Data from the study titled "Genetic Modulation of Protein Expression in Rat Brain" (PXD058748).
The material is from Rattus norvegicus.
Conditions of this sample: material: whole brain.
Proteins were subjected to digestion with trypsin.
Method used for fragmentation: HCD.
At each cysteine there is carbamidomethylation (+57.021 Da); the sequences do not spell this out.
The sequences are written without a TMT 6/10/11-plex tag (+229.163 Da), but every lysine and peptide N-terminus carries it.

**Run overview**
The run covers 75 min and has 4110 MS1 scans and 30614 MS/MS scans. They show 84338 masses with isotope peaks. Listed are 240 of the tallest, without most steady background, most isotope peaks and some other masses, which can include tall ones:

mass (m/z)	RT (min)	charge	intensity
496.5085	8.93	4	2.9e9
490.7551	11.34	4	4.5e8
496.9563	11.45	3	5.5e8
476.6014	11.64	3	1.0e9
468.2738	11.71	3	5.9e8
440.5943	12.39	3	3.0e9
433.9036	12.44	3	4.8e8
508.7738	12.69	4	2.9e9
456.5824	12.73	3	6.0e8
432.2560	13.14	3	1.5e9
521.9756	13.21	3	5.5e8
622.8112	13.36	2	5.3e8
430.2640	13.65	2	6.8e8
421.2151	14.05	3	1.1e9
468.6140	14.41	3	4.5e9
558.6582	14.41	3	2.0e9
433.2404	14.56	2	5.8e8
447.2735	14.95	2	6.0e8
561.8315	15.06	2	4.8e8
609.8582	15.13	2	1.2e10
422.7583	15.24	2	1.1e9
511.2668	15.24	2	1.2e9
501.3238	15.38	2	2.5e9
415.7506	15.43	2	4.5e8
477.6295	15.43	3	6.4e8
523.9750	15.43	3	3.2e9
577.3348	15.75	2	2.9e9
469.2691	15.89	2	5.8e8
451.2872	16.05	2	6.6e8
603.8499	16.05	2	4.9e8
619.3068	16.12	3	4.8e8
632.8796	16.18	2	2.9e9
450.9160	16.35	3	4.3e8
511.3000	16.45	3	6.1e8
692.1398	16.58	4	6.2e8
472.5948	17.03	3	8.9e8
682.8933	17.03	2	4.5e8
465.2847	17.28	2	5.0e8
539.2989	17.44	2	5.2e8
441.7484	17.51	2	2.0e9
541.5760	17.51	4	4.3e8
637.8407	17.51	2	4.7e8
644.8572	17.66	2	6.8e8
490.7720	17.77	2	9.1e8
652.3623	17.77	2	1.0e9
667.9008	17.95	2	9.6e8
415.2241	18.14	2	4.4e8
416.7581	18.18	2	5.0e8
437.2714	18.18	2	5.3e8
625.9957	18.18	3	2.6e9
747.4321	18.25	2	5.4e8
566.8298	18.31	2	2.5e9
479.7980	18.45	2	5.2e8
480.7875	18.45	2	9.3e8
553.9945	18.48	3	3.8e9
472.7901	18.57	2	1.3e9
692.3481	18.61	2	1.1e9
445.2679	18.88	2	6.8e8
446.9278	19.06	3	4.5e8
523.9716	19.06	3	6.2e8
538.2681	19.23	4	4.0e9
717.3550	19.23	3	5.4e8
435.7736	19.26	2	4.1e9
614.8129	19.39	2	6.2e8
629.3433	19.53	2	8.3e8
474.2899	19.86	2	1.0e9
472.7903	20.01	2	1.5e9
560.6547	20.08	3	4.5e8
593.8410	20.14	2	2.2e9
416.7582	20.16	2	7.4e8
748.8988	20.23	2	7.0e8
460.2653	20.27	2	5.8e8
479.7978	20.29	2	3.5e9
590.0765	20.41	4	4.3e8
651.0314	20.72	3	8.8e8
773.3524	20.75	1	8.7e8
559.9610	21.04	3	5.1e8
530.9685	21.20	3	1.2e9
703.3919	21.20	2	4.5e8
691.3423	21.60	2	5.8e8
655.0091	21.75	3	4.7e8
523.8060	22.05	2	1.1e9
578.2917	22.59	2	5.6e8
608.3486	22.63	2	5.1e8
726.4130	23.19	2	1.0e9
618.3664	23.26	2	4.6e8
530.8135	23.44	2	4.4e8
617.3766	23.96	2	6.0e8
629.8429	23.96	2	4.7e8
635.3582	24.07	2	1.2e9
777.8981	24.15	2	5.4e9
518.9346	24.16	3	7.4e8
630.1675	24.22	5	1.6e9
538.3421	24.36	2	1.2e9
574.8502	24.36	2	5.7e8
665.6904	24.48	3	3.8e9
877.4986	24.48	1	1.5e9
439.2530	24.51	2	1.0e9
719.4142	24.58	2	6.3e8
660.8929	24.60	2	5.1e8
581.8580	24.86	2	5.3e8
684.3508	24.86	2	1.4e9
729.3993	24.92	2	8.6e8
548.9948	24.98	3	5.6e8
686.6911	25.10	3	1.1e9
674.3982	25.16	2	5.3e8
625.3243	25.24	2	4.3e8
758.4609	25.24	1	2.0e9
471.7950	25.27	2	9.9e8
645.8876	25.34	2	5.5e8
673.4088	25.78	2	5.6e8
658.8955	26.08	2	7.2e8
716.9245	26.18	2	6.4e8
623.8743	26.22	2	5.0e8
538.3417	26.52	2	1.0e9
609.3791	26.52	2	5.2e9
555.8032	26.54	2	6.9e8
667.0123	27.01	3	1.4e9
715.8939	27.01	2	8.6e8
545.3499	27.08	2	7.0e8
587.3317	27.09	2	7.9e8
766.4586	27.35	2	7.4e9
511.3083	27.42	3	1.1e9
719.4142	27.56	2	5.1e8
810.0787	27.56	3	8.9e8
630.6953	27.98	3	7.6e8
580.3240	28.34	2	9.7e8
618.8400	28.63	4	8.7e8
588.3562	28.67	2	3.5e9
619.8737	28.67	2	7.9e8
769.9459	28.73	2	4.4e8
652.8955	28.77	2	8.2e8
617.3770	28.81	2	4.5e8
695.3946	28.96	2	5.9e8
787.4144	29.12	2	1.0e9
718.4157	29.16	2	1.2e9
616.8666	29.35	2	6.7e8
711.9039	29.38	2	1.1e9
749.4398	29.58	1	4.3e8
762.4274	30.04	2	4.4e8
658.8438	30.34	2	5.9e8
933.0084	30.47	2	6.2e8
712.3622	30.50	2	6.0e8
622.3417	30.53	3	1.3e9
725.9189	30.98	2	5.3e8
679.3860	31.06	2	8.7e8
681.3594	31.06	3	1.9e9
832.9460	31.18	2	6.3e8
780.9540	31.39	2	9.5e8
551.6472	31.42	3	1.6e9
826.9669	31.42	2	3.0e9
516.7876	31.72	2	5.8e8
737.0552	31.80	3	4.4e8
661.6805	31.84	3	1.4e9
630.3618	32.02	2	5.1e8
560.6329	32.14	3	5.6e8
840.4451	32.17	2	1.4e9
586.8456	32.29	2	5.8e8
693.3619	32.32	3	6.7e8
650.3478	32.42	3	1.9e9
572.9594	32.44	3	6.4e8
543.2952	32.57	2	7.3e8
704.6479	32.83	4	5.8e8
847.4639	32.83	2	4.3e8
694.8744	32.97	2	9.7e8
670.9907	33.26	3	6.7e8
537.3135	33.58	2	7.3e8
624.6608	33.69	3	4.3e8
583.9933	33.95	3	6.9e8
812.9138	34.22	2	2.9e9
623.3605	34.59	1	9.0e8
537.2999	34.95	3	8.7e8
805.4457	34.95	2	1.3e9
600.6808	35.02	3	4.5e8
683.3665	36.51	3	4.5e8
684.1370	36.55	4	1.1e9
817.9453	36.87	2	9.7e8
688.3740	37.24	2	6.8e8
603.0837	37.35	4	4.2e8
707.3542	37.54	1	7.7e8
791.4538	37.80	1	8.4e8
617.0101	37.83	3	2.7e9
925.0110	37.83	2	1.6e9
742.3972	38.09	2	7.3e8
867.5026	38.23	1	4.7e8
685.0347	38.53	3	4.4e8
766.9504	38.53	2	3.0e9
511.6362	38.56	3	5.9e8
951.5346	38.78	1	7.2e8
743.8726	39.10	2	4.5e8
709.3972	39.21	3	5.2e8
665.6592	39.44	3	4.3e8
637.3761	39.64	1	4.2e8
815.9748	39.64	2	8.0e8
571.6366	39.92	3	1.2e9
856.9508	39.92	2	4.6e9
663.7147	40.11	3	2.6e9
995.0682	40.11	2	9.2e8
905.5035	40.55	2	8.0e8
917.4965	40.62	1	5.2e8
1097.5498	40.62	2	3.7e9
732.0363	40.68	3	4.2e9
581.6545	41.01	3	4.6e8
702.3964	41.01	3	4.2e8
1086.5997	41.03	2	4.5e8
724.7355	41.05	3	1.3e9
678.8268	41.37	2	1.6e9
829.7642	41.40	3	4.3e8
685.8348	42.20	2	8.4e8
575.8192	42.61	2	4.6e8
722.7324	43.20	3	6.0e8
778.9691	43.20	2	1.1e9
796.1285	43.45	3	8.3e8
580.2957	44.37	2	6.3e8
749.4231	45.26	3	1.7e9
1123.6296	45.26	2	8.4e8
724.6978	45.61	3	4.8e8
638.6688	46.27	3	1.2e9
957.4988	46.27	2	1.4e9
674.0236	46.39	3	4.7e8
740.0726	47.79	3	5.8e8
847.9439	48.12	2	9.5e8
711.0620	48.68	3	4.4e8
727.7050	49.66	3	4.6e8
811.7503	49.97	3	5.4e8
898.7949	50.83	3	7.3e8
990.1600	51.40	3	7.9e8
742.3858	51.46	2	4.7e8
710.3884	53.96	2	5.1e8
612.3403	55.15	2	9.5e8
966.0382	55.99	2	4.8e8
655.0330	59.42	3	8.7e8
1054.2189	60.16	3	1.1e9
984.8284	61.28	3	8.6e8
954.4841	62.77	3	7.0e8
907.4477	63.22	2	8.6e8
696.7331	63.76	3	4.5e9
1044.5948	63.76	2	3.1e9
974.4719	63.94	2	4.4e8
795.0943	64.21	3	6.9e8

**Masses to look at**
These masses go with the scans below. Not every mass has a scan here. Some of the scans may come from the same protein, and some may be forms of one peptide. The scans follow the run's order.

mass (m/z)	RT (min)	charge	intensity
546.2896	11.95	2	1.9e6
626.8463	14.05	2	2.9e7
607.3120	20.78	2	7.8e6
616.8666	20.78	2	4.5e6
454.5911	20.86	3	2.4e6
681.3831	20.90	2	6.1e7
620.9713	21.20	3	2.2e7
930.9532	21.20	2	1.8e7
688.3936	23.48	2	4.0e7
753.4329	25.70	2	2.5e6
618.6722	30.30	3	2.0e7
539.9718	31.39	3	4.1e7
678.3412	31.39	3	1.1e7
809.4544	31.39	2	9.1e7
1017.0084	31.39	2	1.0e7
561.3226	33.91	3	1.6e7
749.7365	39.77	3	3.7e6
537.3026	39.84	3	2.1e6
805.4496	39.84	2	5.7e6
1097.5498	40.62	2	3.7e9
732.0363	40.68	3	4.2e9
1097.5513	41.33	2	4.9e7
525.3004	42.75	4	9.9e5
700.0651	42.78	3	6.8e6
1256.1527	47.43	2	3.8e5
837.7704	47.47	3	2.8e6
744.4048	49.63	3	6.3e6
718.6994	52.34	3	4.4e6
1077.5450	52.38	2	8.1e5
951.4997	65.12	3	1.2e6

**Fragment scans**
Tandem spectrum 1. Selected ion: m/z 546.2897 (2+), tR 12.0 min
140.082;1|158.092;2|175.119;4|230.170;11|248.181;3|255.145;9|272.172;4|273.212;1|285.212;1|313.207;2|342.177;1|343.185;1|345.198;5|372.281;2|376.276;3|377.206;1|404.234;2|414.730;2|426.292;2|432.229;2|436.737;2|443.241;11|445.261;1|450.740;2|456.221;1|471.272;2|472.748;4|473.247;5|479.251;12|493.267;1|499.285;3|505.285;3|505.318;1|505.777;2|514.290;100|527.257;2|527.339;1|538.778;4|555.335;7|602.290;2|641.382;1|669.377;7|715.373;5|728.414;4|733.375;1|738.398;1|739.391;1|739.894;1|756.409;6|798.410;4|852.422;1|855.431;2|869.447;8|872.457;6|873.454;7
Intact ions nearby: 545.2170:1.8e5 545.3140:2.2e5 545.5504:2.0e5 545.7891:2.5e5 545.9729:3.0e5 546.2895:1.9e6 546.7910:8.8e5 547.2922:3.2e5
Ion assignments: 175.119 [y1 +R], 272.172 [y2 +P], 473.247 [y4 +NS], 602.290 [y5 +E], 715.373 [y6 +L], 377.206 [b1 +M[Oxidation]], 733.375 [b4 +LEN], 158.092 [y1-NH3], 255.145 [y2-NH3], 342.177 [y3-NH3], 456.221 [y4-NH3], 426.292 [b2-CH4SO], 555.335 [b3-CH4SO], 669.377 [b4-CH4SO], 756.409 [b5-CH4SO], 514.290 [precursor-CH4SO²⁺], 230.170 [tag ion]
Top candidate: M[Oxidation]LENSPR 0.90

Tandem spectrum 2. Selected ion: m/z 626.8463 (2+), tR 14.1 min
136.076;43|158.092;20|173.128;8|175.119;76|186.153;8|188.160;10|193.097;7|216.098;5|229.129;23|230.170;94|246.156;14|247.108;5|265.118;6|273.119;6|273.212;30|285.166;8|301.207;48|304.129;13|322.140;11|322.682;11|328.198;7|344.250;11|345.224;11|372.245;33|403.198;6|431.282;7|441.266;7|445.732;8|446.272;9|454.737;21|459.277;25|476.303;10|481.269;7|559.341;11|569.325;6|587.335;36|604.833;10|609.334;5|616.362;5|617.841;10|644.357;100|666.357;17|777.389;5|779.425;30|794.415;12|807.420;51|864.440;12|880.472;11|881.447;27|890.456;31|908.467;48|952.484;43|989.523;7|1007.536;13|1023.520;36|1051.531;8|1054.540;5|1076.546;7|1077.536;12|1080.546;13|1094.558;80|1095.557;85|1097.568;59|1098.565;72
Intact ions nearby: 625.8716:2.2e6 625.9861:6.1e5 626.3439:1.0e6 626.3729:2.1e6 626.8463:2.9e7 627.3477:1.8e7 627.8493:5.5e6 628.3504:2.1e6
Ion assignments: 175.119 [y1 +R], 246.156 [y2 +A], 345.224 [y3 +V], 446.272 [y4 +T], 609.334 [y5 +Y], 666.357 [y6 +G], 794.415 [y7 +Q], 881.447 [y8 +S], 952.484 [y9 +A], 301.207 [b1 +A], 372.245 [b2 +A], 459.277 [b3 +S], 587.335 [b4 +Q], 644.357 [b5 +G], 807.420 [b6 +Y], 908.467 [b7 +T], 1007.536 [b8 +V], 158.092 [y1-NH3], 229.129 [y2-NH3], 328.198 [y3-NH3], 777.389 [y7-NH3], 441.266 [b3-H2O], 569.325 [b4-H2O], 890.456 [b7-H2O], 989.523 [b8-H2O], 273.212 [a1], 344.250 [a2], 431.282 [a3], 559.341 [a4], 616.362 [a5], 779.425 [a6], 880.472 [a7], 617.841 [precursor-H2O²⁺], 216.098 [SQ internal], 247.108 [YT-H2O internal], 265.118 [YT internal], 273.119 [SQG internal], 304.129 [GYT-H2O internal], 322.140 [GYT internal], 136.076 [imm Y], 230.170 [tag ion]
Top candidate: AASQGYTVAR 0.99

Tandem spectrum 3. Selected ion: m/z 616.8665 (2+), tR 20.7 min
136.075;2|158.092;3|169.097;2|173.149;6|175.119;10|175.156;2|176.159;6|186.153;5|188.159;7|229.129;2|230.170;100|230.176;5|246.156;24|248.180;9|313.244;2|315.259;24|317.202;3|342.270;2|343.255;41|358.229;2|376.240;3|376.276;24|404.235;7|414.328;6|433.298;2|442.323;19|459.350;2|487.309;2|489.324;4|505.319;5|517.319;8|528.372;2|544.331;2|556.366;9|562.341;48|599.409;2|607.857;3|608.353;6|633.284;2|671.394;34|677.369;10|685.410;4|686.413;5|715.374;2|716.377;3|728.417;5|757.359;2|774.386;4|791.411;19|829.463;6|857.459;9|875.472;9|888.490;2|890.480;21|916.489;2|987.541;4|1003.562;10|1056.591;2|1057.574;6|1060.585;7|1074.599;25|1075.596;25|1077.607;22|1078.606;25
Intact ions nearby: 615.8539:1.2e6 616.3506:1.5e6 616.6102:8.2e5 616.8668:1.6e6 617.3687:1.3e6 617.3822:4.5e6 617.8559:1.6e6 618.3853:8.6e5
Ion assignments: 376.276 [y1 +K], 505.319 [y2 +E], 562.341 [y3 +G], 677.369 [y4 +D], 791.411 [y5 +N], 890.480 [y6 +V], 343.255 [b1 +I], 442.323 [b2 +V], 556.366 [b3 +N], 671.394 [b4 +D], 728.417 [b5 +G], 857.459 [b6 +E], 487.309 [y2-H2O], 544.331 [y3-H2O], 774.386 [y5-NH3], 315.259 [a1], 414.328 [a2], 528.372 [a3], 829.463 [a6], 607.857 [precursor-H2O²⁺], 608.353 [precursor-NH3²⁺], 230.170 [tag ion]
Top candidate: IVNDGEK 0.75

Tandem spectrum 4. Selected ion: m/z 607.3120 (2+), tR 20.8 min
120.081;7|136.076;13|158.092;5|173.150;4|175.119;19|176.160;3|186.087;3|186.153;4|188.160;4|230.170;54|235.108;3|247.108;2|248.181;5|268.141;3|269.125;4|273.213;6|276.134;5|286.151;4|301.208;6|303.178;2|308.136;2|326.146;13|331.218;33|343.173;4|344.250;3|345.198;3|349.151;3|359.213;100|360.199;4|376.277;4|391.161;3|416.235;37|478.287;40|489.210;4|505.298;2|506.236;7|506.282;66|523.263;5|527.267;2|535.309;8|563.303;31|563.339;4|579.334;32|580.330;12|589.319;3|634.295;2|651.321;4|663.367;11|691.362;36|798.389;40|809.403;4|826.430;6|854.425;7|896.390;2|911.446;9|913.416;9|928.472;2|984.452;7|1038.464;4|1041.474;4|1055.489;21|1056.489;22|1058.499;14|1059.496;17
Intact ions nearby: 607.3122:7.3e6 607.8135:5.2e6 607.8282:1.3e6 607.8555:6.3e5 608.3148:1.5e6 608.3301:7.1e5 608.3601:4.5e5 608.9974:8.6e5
Ion assignments: 175.119 [y1 +R], 303.178 [y2 +Q], 360.199 [y3 +G], 523.263 [y4 +Y], 651.321 [y5 +Q], 798.389 [y6 +F], 913.416 [y7 +D], 301.208 [b1 +A], 416.235 [b2 +D], 563.303 [b3 +F], 691.362 [b4 +Q], 854.425 [b5 +Y], 911.446 [b6 +G], 158.092 [y1-NH3], 286.151 [y2-NH3], 343.173 [y3-NH3], 506.236 [y4-NH3], 634.295 [y5-NH3], 896.390 [y7-NH3], 273.213 [a1], 535.309 [a3], 663.367 [a4], 826.430 [a5], 349.151 [QYG internal], 391.161 [DFQ internal], 120.081 [imm F], 136.076 [imm Y], 230.170 [tag ion]
Top candidate: ADFQYGQR 0.99

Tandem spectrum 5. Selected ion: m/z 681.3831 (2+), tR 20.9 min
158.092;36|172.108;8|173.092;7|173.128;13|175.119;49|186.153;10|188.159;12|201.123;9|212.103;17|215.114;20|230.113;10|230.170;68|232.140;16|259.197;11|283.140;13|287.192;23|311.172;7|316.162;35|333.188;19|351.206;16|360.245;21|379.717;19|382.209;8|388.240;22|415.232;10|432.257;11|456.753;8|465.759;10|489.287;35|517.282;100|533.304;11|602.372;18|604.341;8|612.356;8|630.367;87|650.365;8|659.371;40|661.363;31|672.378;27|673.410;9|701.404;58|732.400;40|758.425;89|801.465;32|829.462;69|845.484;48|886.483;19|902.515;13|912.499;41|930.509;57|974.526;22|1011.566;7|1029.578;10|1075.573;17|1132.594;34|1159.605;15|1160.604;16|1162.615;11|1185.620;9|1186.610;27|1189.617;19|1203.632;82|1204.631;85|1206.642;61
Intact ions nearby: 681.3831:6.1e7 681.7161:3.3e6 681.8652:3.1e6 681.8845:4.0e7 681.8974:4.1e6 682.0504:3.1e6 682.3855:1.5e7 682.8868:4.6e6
Ion assignments: 175.119 [y1 +R], 232.140 [y2 +G], 333.188 [y3 +T], 432.257 [y4 +V], 533.304 [y5 +T], 604.341 [y6 +A], 661.363 [y7 +G], 732.400 [y8 +A], 845.484 [y9 +L], 974.526 [y10 +E], 1075.573 [y11 +T], 287.192 [b1 +G], 388.240 [b2 +T], 517.282 [b3 +E], 630.367 [b4 +L], 701.404 [b5 +A], 758.425 [b6 +G], 829.462 [b7 +A], 930.509 [b8 +T], 1029.578 [b9 +V], 158.092 [y1-NH3], 215.114 [y2-NH3], 316.162 [y3-NH3], 415.232 [y4-NH3], 612.356 [b4-H2O], 912.499 [b8-H2O], 1011.566 [b9-H2O], 259.197 [a1], 360.245 [a2], 489.287 [a3], 602.372 [a4], 673.410 [a5], 801.465 [a7], 902.515 [a8], 672.378 [precursor-H2O²⁺], 173.092 [AT internal], 173.128 [TV-CO internal], 201.123 [TV internal], 212.103 [GAT-H2O internal], 230.113 [GAT internal], 230.170 [tag ion]
Top candidate: GTELAGATVTGR 0.99

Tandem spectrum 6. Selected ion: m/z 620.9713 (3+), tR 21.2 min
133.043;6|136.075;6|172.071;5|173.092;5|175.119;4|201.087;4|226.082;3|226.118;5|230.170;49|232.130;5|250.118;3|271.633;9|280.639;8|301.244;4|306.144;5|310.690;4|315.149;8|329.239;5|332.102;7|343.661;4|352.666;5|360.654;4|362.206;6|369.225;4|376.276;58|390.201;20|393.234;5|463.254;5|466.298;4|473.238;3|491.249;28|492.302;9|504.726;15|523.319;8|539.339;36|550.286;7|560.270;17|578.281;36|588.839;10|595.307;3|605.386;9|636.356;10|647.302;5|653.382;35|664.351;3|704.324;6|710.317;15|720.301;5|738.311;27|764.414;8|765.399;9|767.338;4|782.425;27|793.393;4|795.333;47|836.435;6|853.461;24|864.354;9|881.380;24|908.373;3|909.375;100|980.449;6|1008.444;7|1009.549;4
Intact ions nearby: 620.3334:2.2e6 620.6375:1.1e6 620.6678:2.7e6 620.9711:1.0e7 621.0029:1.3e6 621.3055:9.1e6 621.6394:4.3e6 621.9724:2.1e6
Ion assignments: 376.276 [y1 +K], 539.339 [y2 +Y], 653.382 [y3 +N], 782.425 [y4 +E], 853.461 [y5 +A], 390.201 [b1 +C], 491.249 [b2 +T], 578.281 [b3 +S], 738.311 [b4 +C], 795.333 [b5 +G], 909.375 [b6 +N], 1008.444 [b7 +V], 636.356 [y3-NH3], 764.414 [y4-H2O], 765.399 [y4-NH3], 836.435 [y5-NH3], 473.238 [b2-H2O], 560.270 [b3-H2O], 720.301 [b4-H2O], 362.206 [a1], 463.254 [a2], 550.286 [a3], 710.317 [a4], 767.338 [a5], 881.380 [a6], 980.449 [a7], 172.071 [GN internal], 173.092 [AE-CO internal], 201.087 [AE internal], 332.102 [CGN internal], 133.043 [imm C(cam)], 136.075 [imm Y], 230.170 [tag ion]
Top candidate: CTSCGNVAENYK 0.99

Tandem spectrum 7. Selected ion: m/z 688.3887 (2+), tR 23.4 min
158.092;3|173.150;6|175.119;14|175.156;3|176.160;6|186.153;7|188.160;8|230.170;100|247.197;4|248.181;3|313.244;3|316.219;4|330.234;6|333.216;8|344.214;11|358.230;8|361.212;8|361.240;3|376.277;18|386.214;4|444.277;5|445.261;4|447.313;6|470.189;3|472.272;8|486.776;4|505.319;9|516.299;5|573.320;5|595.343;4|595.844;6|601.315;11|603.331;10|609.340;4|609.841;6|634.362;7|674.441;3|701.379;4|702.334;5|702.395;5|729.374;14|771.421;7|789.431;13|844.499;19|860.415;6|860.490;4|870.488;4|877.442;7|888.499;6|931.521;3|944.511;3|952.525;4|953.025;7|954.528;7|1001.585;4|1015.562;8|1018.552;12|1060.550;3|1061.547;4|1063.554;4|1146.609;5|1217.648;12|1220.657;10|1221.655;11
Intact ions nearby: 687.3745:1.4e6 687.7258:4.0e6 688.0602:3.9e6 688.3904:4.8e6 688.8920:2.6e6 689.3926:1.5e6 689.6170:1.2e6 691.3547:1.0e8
Ion assignments: 175.119 [y1 +R], 860.490 [y8], 931.521 [y9 +A], 1018.552 [y10 +S], 358.230 [b1 +Q], 445.261 [b2 +S], 516.299 [b3 +A], 603.331 [b4 +S], 702.395 [b5 +V], 789.431 [b6 +S], 888.499 [b7 +V], 1001.585 [b8 +L], 158.092 [y1-NH3], 771.421 [b6-H2O], 870.488 [b7-H2O], 330.234 [a1], 230.170 [tag ion]
Top candidate: QSASVSVLAER 0.99
Likely co-fragmented peptide: NQEQMKPLEEK/3 at m/z 687.73, with 376.277 [y1], 472.272 [b2], 505.319 [y2], 601.315 [b3], 634.362 [y3], 729.374 [b4], 844.499 [y5], 860.415 [b5]

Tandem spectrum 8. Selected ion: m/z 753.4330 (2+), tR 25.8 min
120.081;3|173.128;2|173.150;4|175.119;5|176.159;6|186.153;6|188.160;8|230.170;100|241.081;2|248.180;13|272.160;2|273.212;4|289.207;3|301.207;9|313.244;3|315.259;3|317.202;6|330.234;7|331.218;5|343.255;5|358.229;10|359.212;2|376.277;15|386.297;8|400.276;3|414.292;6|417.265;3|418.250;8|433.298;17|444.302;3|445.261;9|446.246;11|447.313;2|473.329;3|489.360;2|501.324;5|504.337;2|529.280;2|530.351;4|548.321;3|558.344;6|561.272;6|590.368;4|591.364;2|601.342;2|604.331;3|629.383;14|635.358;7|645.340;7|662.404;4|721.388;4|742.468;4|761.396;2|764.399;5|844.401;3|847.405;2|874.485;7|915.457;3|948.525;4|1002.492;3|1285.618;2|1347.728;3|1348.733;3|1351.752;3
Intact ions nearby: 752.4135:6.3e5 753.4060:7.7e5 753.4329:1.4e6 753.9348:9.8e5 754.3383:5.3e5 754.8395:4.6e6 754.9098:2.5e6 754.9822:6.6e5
Ion assignments: 376.277 [y1 +K], 433.298 [y2 +G], 548.321 [y3 +D], 635.358 [y4 +S], 764.399 [y5 +E], 948.525 [y7 +AI], 358.229 [b1 +Q], 445.261 [b2 +S], 558.344 [b3 +L], 629.383 [b4 +A], 742.468 [b5 +I], 330.234 [a1], 417.265 [a2], 530.351 [a3], 272.160 [SLA internal], 230.170 [tag ion]
Top candidate: QSLAIESDGK 0.99

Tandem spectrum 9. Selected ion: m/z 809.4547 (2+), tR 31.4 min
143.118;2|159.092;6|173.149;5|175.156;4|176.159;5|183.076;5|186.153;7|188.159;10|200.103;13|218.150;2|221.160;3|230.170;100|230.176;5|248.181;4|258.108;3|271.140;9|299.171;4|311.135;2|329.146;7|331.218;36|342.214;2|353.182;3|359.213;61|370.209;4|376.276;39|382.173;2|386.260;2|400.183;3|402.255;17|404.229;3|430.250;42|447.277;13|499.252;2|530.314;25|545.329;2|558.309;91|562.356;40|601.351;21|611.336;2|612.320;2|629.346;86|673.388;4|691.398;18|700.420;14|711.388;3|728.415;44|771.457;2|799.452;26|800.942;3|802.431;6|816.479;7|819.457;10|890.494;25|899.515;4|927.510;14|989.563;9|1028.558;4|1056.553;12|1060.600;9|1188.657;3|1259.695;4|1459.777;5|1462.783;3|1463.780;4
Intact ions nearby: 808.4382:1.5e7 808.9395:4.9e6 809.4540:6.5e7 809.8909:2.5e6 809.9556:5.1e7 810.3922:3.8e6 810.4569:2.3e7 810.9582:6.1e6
Ion assignments: 376.276 [y1 +K], 562.356 [y2 +W], 691.398 [y3 +E], 819.457 [y4 +Q], 890.494 [y5 +A], 989.563 [y6 +V], 1060.600 [y7 +A], 1188.657 [y8 +Q], 1259.695 [y9 +A], 359.213 [b1 +E], 430.250 [b2 +A], 558.309 [b3 +Q], 629.346 [b4 +A], 728.415 [b5 +V], 799.452 [b6 +A], 927.510 [b7 +Q], 1056.553 [b8 +E], 545.329 [y2-NH3], 673.388 [y3-H2O], 802.431 [y4-NH3], 611.336 [b4-H2O], 612.320 [b4-NH3], 711.388 [b5-NH3], 331.218 [a1], 402.255 [a2], 530.314 [a3], 601.351 [a4], 700.420 [a5], 771.457 [a6], 899.515 [a7], 1028.558 [a8], 800.942 [precursor-NH3²⁺], 200.103 [AQ internal], 258.108 [QE internal], 271.140 [AQA internal], 299.171 [QAV internal], 311.135 [AQE-H2O internal], 329.146 [AQE internal], 370.209 [AQAV internal], 159.092 [imm W], 230.170 [tag ion]
Top candidate: EAQAVAQEWK 0.99

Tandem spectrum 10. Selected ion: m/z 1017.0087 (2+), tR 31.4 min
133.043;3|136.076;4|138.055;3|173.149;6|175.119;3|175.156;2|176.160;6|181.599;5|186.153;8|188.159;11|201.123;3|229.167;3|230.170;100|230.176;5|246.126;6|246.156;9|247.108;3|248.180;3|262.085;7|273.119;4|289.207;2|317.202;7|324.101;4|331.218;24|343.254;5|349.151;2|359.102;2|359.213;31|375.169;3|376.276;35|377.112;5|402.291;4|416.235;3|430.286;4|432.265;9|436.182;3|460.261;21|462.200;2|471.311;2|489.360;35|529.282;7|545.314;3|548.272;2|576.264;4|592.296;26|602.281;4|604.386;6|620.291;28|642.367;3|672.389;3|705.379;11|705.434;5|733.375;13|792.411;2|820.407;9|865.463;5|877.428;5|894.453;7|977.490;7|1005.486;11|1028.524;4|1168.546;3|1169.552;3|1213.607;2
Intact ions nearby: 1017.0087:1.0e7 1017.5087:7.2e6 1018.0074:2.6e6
Ion assignments: 376.276 [y1 +K], 489.360 [y2 +I], 604.386 [y3 +D], 705.434 [y4 +T], 865.463 [y5 +C], 1028.524 [y6 +Y], 1213.607 [y8 +GQ], 359.213 [b1 +E], 460.261 [b2 +T], 620.291 [b3 +C], 733.375 [b4 +L], 820.407 [b5 +S], 877.428 [b6 +G], 1005.486 [b7 +Q], 1168.546 [b8 +Y], 602.281 [b3-H2O], 331.218 [a1], 432.265 [a2], 592.296 [a3], 705.379 [a4], 792.411 [a5], 977.490 [a7], 201.123 [LS internal], 262.085 [TC internal], 273.119 [SGQ internal], 324.101 [YC internal], 349.151 [GQY internal], 359.102 [CTD-H2O internal], 375.169 [TCL internal], 377.112 [CTD internal], 436.182 [SGQY internal], 462.200 [TCLS internal], 133.043 [imm C(cam)], 136.076 [imm Y], 230.170 [tag ion], 1169.552 [b8 isotope]
Top candidate: ETCLSGQYCTDIK 0.99

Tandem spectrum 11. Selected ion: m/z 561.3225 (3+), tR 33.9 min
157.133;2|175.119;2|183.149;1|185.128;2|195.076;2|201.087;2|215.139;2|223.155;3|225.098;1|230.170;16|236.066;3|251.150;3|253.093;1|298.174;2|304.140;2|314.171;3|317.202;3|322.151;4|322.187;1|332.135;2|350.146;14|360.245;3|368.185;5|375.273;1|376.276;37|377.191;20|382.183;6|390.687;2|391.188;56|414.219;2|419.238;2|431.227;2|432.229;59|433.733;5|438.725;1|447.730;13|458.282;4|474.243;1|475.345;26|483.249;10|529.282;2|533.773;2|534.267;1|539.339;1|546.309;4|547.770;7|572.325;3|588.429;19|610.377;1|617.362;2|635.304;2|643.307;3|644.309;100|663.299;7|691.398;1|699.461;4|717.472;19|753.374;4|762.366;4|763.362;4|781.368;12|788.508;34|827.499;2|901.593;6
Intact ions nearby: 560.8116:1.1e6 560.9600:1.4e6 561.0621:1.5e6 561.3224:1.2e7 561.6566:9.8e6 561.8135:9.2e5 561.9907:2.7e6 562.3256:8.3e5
Ion assignments: 376.276 [y1 +K], 475.345 [y2 +V], 588.429 [y3 +L], 717.472 [y4 +E], 788.508 [y5 +A], 901.593 [y6 +L], 317.202 [b1 +S], 432.229 [b2 +D], 529.282 [b3 +P], 644.309 [b4 +D], 781.368 [b5 +H], 391.188 [b5²⁺], 447.730 [b6²⁺ +L], 483.249 [b7²⁺ +A], 547.770 [b8²⁺ +E], 699.461 [y4-H2O], 617.362 [y9-NH3²⁺], 414.219 [b2-H2O], 763.362 [b5-H2O], 382.183 [b5-H2O²⁺], 438.725 [b6-H2O²⁺], 474.243 [b7-H2O²⁺], 753.374 [a5], 157.133 [LA-CO internal], 185.128 [LA internal], 201.087 [AE internal], 223.155 [HL-CO internal], 225.098 [DH-CO internal], 251.150 [HL internal], 253.093 [DH internal], 314.171 [LAE internal], 322.187 [HLA internal], 350.146 [PDH internal], 534.267 [PDHLA internal], 230.170 [tag ion]
Top candidate: SDPDHLAELVK 0.99

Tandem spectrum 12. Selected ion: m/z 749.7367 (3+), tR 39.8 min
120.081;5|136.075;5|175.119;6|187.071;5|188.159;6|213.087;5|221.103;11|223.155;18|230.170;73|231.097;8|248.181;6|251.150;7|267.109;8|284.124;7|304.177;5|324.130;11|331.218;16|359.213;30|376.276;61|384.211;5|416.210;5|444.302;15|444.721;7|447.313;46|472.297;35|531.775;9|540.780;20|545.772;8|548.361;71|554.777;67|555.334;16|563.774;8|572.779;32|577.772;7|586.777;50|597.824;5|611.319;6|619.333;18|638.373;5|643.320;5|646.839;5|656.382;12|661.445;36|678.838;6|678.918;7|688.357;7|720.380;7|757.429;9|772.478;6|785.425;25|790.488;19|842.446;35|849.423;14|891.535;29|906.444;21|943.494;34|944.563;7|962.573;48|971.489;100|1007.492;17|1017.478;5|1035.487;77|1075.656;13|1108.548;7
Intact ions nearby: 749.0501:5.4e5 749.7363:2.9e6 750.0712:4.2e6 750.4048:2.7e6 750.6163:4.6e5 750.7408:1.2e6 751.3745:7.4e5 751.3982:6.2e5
Ion assignments: 376.276 [y1 +K], 447.313 [y2 +A], 548.361 [y3 +T], 661.445 [y4 +I], 790.488 [y5 +E], 891.535 [y6 +T], 962.573 [y7 +A], 1075.656 [y8 +I], 359.213 [b1 +E], 472.297 [b2 +L], 619.333 [b3 +M[Oxidation]], 720.380 [b4 +T], 849.423 [b5 +E], 906.444 [b6 +G], 1035.487 [b7 +E], 586.777 [b8²⁺ +H], 643.320 [b9²⁺ +I], 678.838 [b10²⁺ +A], 772.478 [y5-H2O], 944.563 [y7-H2O], 555.334 [b3-CH4SO], 656.382 [b4-CH4SO], 785.425 [b5-CH4SO], 842.446 [b6-CH4SO], 971.489 [b7-CH4SO], 1017.478 [b7-H2O], 1108.548 [b8-CH4SO], 577.772 [b8-H2O²⁺], 331.218 [a1], 444.302 [a2], 1007.492 [a7], 187.071 [EG internal], 213.087 [TE-H2O internal], 223.155 [HI-CO internal], 231.097 [TE internal], 251.150 [HI internal], 267.109 [EH internal], 324.130 [GEH internal], 230.170 [tag ion]
Top candidate: ELM[Oxidation]TEGEHIATEITAK 0.99

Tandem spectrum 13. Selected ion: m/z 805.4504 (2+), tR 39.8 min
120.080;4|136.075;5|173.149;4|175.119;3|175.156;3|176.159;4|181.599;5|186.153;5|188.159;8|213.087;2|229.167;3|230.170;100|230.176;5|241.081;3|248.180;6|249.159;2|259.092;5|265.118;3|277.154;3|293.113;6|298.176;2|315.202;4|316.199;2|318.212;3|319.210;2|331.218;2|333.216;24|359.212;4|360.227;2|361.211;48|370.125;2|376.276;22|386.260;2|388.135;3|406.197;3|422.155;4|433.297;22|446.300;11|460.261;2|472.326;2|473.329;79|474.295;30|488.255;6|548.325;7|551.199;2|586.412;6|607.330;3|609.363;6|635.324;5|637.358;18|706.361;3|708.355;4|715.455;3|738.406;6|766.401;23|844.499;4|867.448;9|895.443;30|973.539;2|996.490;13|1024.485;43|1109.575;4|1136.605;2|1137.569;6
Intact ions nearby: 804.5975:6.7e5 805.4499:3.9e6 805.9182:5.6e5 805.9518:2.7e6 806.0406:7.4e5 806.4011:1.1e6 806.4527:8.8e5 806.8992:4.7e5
Ion assignments: 376.276 [y1 +K], 473.329 [y2 +P], 586.412 [y3 +I], 715.455 [y4 +E], 844.499 [y5 +E], 973.539 [y6 +E], 1136.605 [y7 +Y], 361.211 [b1 +M], 474.295 [b2 +L], 637.358 [b3 +Y], 766.401 [b4 +E], 895.443 [b5 +E], 1024.485 [b6 +E], 1137.569 [b7 +I], 333.216 [a1], 446.300 [a2], 609.363 [a3], 738.406 [a4], 867.448 [a5], 996.490 [a6], 1109.575 [a7], 241.081 [EE-H2O internal], 249.159 [LY-CO internal], 259.092 [EE internal], 265.118 [YE-CO internal], 277.154 [LY internal], 293.113 [YE internal], 370.125 [EEE-H2O internal], 388.135 [EEE internal], 406.197 [LYE internal], 422.155 [YEE internal], 551.199 [YEEE internal], 136.075 [imm Y], 230.170 [tag ion]
Top candidate: MLYEEEIPK 0.99

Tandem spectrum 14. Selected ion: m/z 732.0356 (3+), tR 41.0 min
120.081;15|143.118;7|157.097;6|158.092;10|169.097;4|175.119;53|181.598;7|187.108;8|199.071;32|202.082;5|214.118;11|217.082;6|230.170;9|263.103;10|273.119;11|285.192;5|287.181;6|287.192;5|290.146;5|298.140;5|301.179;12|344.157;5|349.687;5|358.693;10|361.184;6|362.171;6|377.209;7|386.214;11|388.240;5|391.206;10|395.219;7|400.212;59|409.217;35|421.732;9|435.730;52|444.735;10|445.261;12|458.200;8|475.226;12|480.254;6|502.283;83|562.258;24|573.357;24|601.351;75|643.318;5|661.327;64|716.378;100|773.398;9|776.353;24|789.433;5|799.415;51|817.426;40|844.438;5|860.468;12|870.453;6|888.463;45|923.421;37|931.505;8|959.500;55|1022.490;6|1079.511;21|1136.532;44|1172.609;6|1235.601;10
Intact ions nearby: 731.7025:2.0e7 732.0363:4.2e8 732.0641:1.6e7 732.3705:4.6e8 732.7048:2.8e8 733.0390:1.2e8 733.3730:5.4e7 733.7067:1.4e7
Ion assignments: 175.119 [y1 +R], 290.146 [y2 +D], 361.184 [y3 +A], 475.226 [y4 +N], 562.258 [y5 +S], 661.327 [y6 +V], 776.353 [y7 +D], 923.421 [y8 +F], 1022.490 [y9 +V], 1079.511 [y10 +G], 1136.532 [y11 +G], 1235.601 [y12 +V], 287.192 [b1 +G], 388.240 [b2 +T], 445.261 [b3 +G], 502.283 [b4 +G], 601.351 [b5 +V], 716.378 [b6 +D], 817.426 [b7 +T], 888.463 [b8 +A], 959.500 [b9 +A], 1172.609 [b12 +VGG], 158.092 [y1-NH3], 273.119 [y2-NH3], 344.157 [y3-NH3], 458.200 [y4-NH3], 643.318 [y6-H2O], 799.415 [b7-H2O], 870.453 [b8-H2O], 573.357 [a5], 789.433 [a7], 860.468 [a8], 931.505 [a9], 157.097 [GV internal], 169.097 [VS-H2O internal], 187.108 [VS internal], 199.071 [DT-H2O internal], 202.082 [SN internal], 214.118 [GGV internal], 217.082 [DT internal], 263.103 [FD internal], 362.171 [VFD internal], 120.081 [imm F], 230.170 [tag ion]
Top candidate: GTGGVDTAAVGGVFDVSNADR 0.99

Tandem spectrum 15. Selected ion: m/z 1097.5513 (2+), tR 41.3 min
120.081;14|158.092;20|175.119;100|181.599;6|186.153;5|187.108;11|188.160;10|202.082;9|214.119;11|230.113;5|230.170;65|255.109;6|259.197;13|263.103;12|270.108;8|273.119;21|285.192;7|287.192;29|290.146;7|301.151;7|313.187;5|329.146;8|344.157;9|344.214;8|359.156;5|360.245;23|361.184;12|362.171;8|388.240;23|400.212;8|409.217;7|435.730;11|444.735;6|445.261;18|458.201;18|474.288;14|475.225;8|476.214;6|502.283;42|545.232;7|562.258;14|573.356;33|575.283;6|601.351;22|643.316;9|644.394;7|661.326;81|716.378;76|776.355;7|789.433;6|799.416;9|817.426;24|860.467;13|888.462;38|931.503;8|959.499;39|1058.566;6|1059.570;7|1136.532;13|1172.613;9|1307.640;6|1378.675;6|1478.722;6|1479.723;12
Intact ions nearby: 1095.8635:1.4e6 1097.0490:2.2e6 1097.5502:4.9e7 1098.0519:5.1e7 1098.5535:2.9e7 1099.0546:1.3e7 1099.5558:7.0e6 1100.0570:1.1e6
The same neutral mass as scan 14, in a different charge state and at about the same time. Recurring here: that scan's y1, y2, y3, y4, y5, y6, y7 and y11.
Ion assignments: 175.119 [y1 +R], 290.146 [y2 +D], 361.184 [y3 +A], 475.225 [y4 +N], 562.258 [y5 +S], 661.326 [y6 +V], 776.355 [y7 +D], 1136.532 [y11], 1478.722 [y15], 287.192 [b1 +G], 388.240 [b2 +T], 445.261 [b3 +G], 502.283 [b4 +G], 601.351 [b5 +V], 716.378 [b6 +D], 817.426 [b7 +T], 888.462 [b8 +A], 959.499 [b9 +A], 1058.566 [b10 +V], 1172.613 [b12 +GG], 158.092 [y1-NH3], 273.119 [y2-NH3], 344.157 [y3-NH3], 458.201 [y4-NH3], 545.232 [y5-NH3], 643.316 [y6-H2O], 799.416 [b7-H2O], 259.197 [a1], 360.245 [a2], 474.288 [a4], 573.356 [a5], 789.433 [a7], 860.467 [a8], 931.503 [a9], 187.108 [VS internal], 202.082 [SN internal], 214.119 [GGV internal], 263.103 [FD internal], 301.151 [VSN internal], 313.187 [VGGV internal], 329.146 [GGVD internal], 359.156 [DTAA internal], 362.171 [VFD internal], 120.081 [imm F], 230.170 [tag ion], 1059.570 [b10 isotope]
Top candidate: GTGGVDTAAVGGVFDVSNADR 0.99

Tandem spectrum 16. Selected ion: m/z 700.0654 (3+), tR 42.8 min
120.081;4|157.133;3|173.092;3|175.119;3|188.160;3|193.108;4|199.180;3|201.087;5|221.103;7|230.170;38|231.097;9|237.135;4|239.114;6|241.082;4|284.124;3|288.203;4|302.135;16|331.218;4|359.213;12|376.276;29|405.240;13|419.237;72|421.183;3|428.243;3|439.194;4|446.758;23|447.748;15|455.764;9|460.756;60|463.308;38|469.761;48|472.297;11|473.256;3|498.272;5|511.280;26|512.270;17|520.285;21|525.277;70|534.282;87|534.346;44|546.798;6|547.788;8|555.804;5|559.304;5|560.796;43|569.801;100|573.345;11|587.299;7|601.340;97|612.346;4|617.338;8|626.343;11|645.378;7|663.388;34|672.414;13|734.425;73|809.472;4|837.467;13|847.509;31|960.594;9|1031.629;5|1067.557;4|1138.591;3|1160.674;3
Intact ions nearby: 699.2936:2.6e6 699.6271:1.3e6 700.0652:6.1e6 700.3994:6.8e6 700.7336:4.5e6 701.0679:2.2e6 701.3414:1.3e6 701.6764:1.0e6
Ion assignments: 376.276 [y1 +K], 463.308 [y2 +S], 534.346 [y3 +A], 663.388 [y4 +E], 734.425 [y5 +A], 847.509 [y6 +I], 960.594 [y7 +L], 1031.629 [y8 +A], 1160.674 [y9 +E], 359.213 [b1 +E], 472.297 [b2 +L], 601.340 [b3 +E], 837.467 [b5 +VH], 419.237 [b5²⁺], 469.761 [b6²⁺ +T], 1067.557 [b7 +E], 534.282 [b7²⁺], 1138.591 [b8 +A], 569.801 [b8²⁺], 626.343 [b9²⁺ +L], 645.378 [y4-H2O], 460.756 [b6-H2O²⁺], 525.277 [b7-H2O²⁺], 560.796 [b8-H2O²⁺], 617.338 [b9-H2O²⁺], 331.218 [a1], 573.345 [a3], 809.472 [a5], 173.092 [EA-CO internal], 201.087 [EA internal], 221.103 [HT-H2O internal], 231.097 [TE internal], 237.135 [VH internal], 239.114 [HT internal], 284.124 [TEA-H2O internal], 302.135 [TEA internal], 439.194 [HTEA internal], 230.170 [tag ion]
Top candidate: ELEVHTEALIAEASK 0.99

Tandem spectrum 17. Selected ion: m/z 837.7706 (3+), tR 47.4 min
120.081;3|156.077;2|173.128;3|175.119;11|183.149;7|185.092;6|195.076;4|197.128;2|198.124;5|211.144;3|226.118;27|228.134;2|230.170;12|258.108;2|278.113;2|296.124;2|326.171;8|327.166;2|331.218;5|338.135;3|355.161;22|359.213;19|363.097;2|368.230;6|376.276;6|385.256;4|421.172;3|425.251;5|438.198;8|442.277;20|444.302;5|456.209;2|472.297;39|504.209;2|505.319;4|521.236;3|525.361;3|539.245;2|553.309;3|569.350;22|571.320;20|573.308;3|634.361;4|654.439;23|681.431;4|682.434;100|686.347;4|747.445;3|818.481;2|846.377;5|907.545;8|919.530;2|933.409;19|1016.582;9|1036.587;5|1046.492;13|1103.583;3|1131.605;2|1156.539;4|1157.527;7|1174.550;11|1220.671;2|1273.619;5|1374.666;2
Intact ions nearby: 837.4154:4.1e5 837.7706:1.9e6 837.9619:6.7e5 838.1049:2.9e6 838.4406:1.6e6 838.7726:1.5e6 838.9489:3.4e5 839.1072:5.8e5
Ion assignments: 175.119 [y1 +R], 385.256 [y3 +PL], 442.277 [y4 +G], 571.320 [y5 +E], 686.347 [y6 +D], 846.377 [y7 +C], 933.409 [y8 +S], 1046.492 [y9 +L], 1174.550 [y10 +Q], 1273.619 [y11 +V], 1374.666 [y12 +T], 359.213 [b1 +E], 472.297 [b2 +L], 569.350 [b3 +P], 682.434 [b4 +L], 907.545 [b6 +PQ], 1036.587 [b7 +E], 368.230 [y3-NH3], 425.251 [y4-NH3], 553.309 [y5-H2O], 1156.539 [y10-H2O], 1157.527 [y10-NH3], 1220.671 [b9-H2O], 331.218 [a1], 444.302 [a2], 654.439 [a4], 183.149 [LP-CO internal], 198.124 [PQ-CO internal], 211.144 [LP internal], 226.118 [PQ internal], 228.134 [VQ internal], 258.108 [QE internal], 355.161 [PQE internal], 363.097 [SCD internal], 456.209 [PQET internal], 230.170 [tag ion]
Top candidate: ELPLPQETTVQLSCDEGPLR 0.99

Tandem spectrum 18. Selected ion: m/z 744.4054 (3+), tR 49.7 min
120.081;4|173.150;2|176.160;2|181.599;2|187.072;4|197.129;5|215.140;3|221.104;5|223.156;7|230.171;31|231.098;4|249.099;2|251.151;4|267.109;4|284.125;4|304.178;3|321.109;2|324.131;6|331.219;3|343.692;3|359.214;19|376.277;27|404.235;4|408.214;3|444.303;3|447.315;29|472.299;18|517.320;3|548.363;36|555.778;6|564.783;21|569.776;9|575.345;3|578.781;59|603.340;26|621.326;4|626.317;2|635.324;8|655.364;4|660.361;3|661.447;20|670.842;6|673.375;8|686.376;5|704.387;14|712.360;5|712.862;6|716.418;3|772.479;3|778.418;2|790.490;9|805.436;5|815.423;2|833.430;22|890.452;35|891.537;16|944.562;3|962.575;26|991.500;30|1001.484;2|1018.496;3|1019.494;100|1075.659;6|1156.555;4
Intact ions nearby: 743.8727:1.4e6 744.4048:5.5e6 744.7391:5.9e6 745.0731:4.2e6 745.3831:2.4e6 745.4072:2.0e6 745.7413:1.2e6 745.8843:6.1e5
Compared with scan 12, the neutral mass is about 15.99 Da lighter. The peaks in common include that scan's y1, y2, y3, y4, y5, y6, y7 and y8. Shifted by that mass: that scan's b3 to 603.340, b4 to 704.387, b5 to 833.430, b6 to 890.452, b7 to 1019.494.
Ion assignments: 376.277 [y1 +K], 447.315 [y2 +A], 548.363 [y3 +T], 661.447 [y4 +I], 790.490 [y5 +E], 891.537 [y6 +T], 962.575 [y7 +A], 1075.659 [y8 +I], 359.214 [b1 +E], 472.299 [b2 +L], 603.340 [b3 +M], 704.387 [b4 +T], 833.430 [b5 +E], 890.452 [b6 +G], 1019.494 [b7 +E], 1156.555 [b8 +H], 578.781 [b8²⁺], 635.324 [b9²⁺ +I], 670.842 [b10²⁺ +A], 772.479 [y5-H2O], 944.562 [y7-H2O], 686.376 [b4-H2O], 815.423 [b5-H2O], 1001.484 [b7-H2O], 569.776 [b8-H2O²⁺], 626.317 [b9-H2O²⁺], 712.360 [b11-H2O²⁺], 444.303 [a2], 575.345 [a3], 805.436 [a5], 991.500 [a7], 187.072 [EG internal], 197.129 [IT-H2O internal], 215.140 [IT internal], 223.156 [HI-CO internal], 231.098 [TE internal], 249.099 [EH-H2O internal], 251.151 [HI internal], 267.109 [EH internal], 324.131 [GEH internal], 230.171 [tag ion], 712.862 [b11-H2O²⁺ isotope]
Top candidate: ELMTEGEHIATEITAK 0.99

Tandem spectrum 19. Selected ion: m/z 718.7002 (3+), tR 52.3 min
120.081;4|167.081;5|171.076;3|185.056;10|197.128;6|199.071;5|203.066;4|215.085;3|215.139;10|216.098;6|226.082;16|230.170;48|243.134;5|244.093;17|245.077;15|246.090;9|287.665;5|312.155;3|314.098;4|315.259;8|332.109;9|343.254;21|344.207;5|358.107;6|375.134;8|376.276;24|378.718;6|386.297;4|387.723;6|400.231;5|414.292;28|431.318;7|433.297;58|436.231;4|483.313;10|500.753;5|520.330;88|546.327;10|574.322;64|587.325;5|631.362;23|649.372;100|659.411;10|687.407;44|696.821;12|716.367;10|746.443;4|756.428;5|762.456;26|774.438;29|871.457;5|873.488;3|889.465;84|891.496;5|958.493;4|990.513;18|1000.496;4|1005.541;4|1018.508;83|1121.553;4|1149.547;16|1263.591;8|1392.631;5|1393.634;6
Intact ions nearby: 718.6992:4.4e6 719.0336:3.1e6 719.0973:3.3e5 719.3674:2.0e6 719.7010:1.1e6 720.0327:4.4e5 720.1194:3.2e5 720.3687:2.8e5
Ion assignments: 376.276 [y1 +K], 433.297 [y2 +G], 520.330 [y3 +S], 649.372 [y4 +E], 762.456 [y5 +I], 891.496 [y6 +E], 1005.541 [y7 +N], 343.254 [b1 +L], 414.292 [b2 +A], 574.322 [b3 +C], 687.407 [b4 +L], 774.438 [b5 +S], 889.465 [b6 +D], 1018.508 [b7 +E], 1149.547 [b8 +M], 1263.591 [b9 +N], 1392.631 [b10 +E], 631.362 [y4-H2O], 873.488 [y6-H2O], 756.428 [b5-H2O], 871.457 [b6-H2O], 1000.496 [b7-H2O], 315.259 [a1], 386.297 [a2], 546.327 [a3], 659.411 [a4], 746.443 [a5], 990.513 [a7], 1121.553 [a8], 185.056 [SD-H2O internal], 203.066 [SD internal], 215.139 [EI-CO internal], 216.098 [NE-CO internal], 226.082 [NE-H2O internal], 243.134 [EI internal], 244.093 [NE internal], 245.077 [DE internal], 246.090 [MN internal], 314.098 [SDE-H2O internal], 332.109 [SDE internal], 375.134 [EMN internal], 230.170 [tag ion], 1393.634 [b10 isotope]
Top candidate: LACLSDEMNEIESGK 0.99

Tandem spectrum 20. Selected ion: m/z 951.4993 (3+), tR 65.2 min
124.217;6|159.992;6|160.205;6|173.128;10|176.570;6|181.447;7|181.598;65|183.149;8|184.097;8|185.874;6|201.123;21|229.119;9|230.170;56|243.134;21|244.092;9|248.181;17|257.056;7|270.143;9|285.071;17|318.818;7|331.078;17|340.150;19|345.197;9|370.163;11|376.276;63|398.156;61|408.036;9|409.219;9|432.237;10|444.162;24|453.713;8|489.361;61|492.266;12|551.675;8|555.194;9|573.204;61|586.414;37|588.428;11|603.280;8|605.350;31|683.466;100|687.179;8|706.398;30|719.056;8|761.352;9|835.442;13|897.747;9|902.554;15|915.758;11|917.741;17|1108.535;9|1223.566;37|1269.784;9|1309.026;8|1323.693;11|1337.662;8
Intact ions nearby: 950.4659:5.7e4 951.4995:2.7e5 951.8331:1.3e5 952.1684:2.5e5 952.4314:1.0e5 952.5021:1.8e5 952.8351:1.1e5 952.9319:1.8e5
Ion assignments: 376.276 [y1 +K], 489.361 [y2 +L], 588.428 [y3 +V], 902.554 [y6 +ANE], 345.197 [b1 +D], 492.266 [b2 +F], 605.350 [b3 +L], 706.398 [b4 +T], 835.442 [b5 +E], 1108.535 [b8 +DSA], 1223.566 [b9 +D], 230.170 [tag ion]
Top candidate: DFLTEDSADLDSIEAVANEVLK 0.99

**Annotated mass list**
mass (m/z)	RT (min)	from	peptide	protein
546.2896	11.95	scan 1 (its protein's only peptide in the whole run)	M[Oxidation]LENSPR	Pdxdc1 (rests on one peptide)
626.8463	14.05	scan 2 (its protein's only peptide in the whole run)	AASQGYTVAR	Sel1l (rests on one peptide)
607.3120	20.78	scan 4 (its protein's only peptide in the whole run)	ADFQYGQR	Abhd17a (rests on one peptide)
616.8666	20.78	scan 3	IVNDGEK (uncertain)	-
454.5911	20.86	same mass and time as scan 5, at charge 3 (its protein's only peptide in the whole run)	GTELAGATVTGR	Slc22a23 (rests on one peptide)
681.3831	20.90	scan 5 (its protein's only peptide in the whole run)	GTELAGATVTGR	Slc22a23 (rests on one peptide)
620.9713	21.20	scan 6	CTSCGNVAENYK	Sirt5
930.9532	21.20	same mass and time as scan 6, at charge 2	CTSCGNVAENYK	Sirt5
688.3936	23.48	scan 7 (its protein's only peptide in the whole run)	QSASVSVLAER	Anapc1 (rests on one peptide)
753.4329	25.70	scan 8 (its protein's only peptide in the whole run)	QSLAIESDGK	Pctp (rests on one peptide)
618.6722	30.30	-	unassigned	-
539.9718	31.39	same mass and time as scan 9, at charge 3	EAQAVAQEWK	Diras1
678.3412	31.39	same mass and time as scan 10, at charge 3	ETCLSGQYCTDIK	Arhgap5
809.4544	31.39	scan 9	EAQAVAQEWK	Diras1
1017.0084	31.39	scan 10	ETCLSGQYCTDIK	Arhgap5
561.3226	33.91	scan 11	SDPDHLAELVK	Myo6
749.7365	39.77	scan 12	ELM[Oxidation]TEGEHIATEITAK	Arhgap5
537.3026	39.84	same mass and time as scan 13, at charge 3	MLYEEEIPK	Ppp1r12b
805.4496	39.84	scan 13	MLYEEEIPK	Ppp1r12b
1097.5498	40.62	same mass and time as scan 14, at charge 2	GTGGVDTAAVGGVFDVSNADR	Ckb
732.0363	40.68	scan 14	GTGGVDTAAVGGVFDVSNADR	Ckb
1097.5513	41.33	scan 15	GTGGVDTAAVGGVFDVSNADR	Ckb
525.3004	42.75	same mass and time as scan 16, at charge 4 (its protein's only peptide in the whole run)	ELEVHTEALIAEASK	Cdc42bpa (rests on one peptide)
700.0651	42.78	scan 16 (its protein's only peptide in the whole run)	ELEVHTEALIAEASK	Cdc42bpa (rests on one peptide)
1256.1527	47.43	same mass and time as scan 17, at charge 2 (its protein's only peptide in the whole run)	ELPLPQETTVQLSCDEGPLR	Igdcc4 (rests on one peptide)
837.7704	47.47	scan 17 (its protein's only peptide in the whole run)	ELPLPQETTVQLSCDEGPLR	Igdcc4 (rests on one peptide)
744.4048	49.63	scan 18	ELMTEGEHIATEITAK	Arhgap5
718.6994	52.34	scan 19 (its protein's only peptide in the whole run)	LACLSDEMNEIESGK	Dis3 (rests on one peptide)
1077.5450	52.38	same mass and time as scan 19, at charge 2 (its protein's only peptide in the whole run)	LACLSDEMNEIESGK	Dis3 (rests on one peptide)
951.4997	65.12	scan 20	DFLTEDSADLDSIEAVANEVLK	Lamb1

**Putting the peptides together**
- Scans 10, 12 and 18: 2 peptides of Rho GTPase-activating protein 5 (Arhgap5, A6HBI5). These scans cover residues 555-567 and 899-914 of its 1503 residues.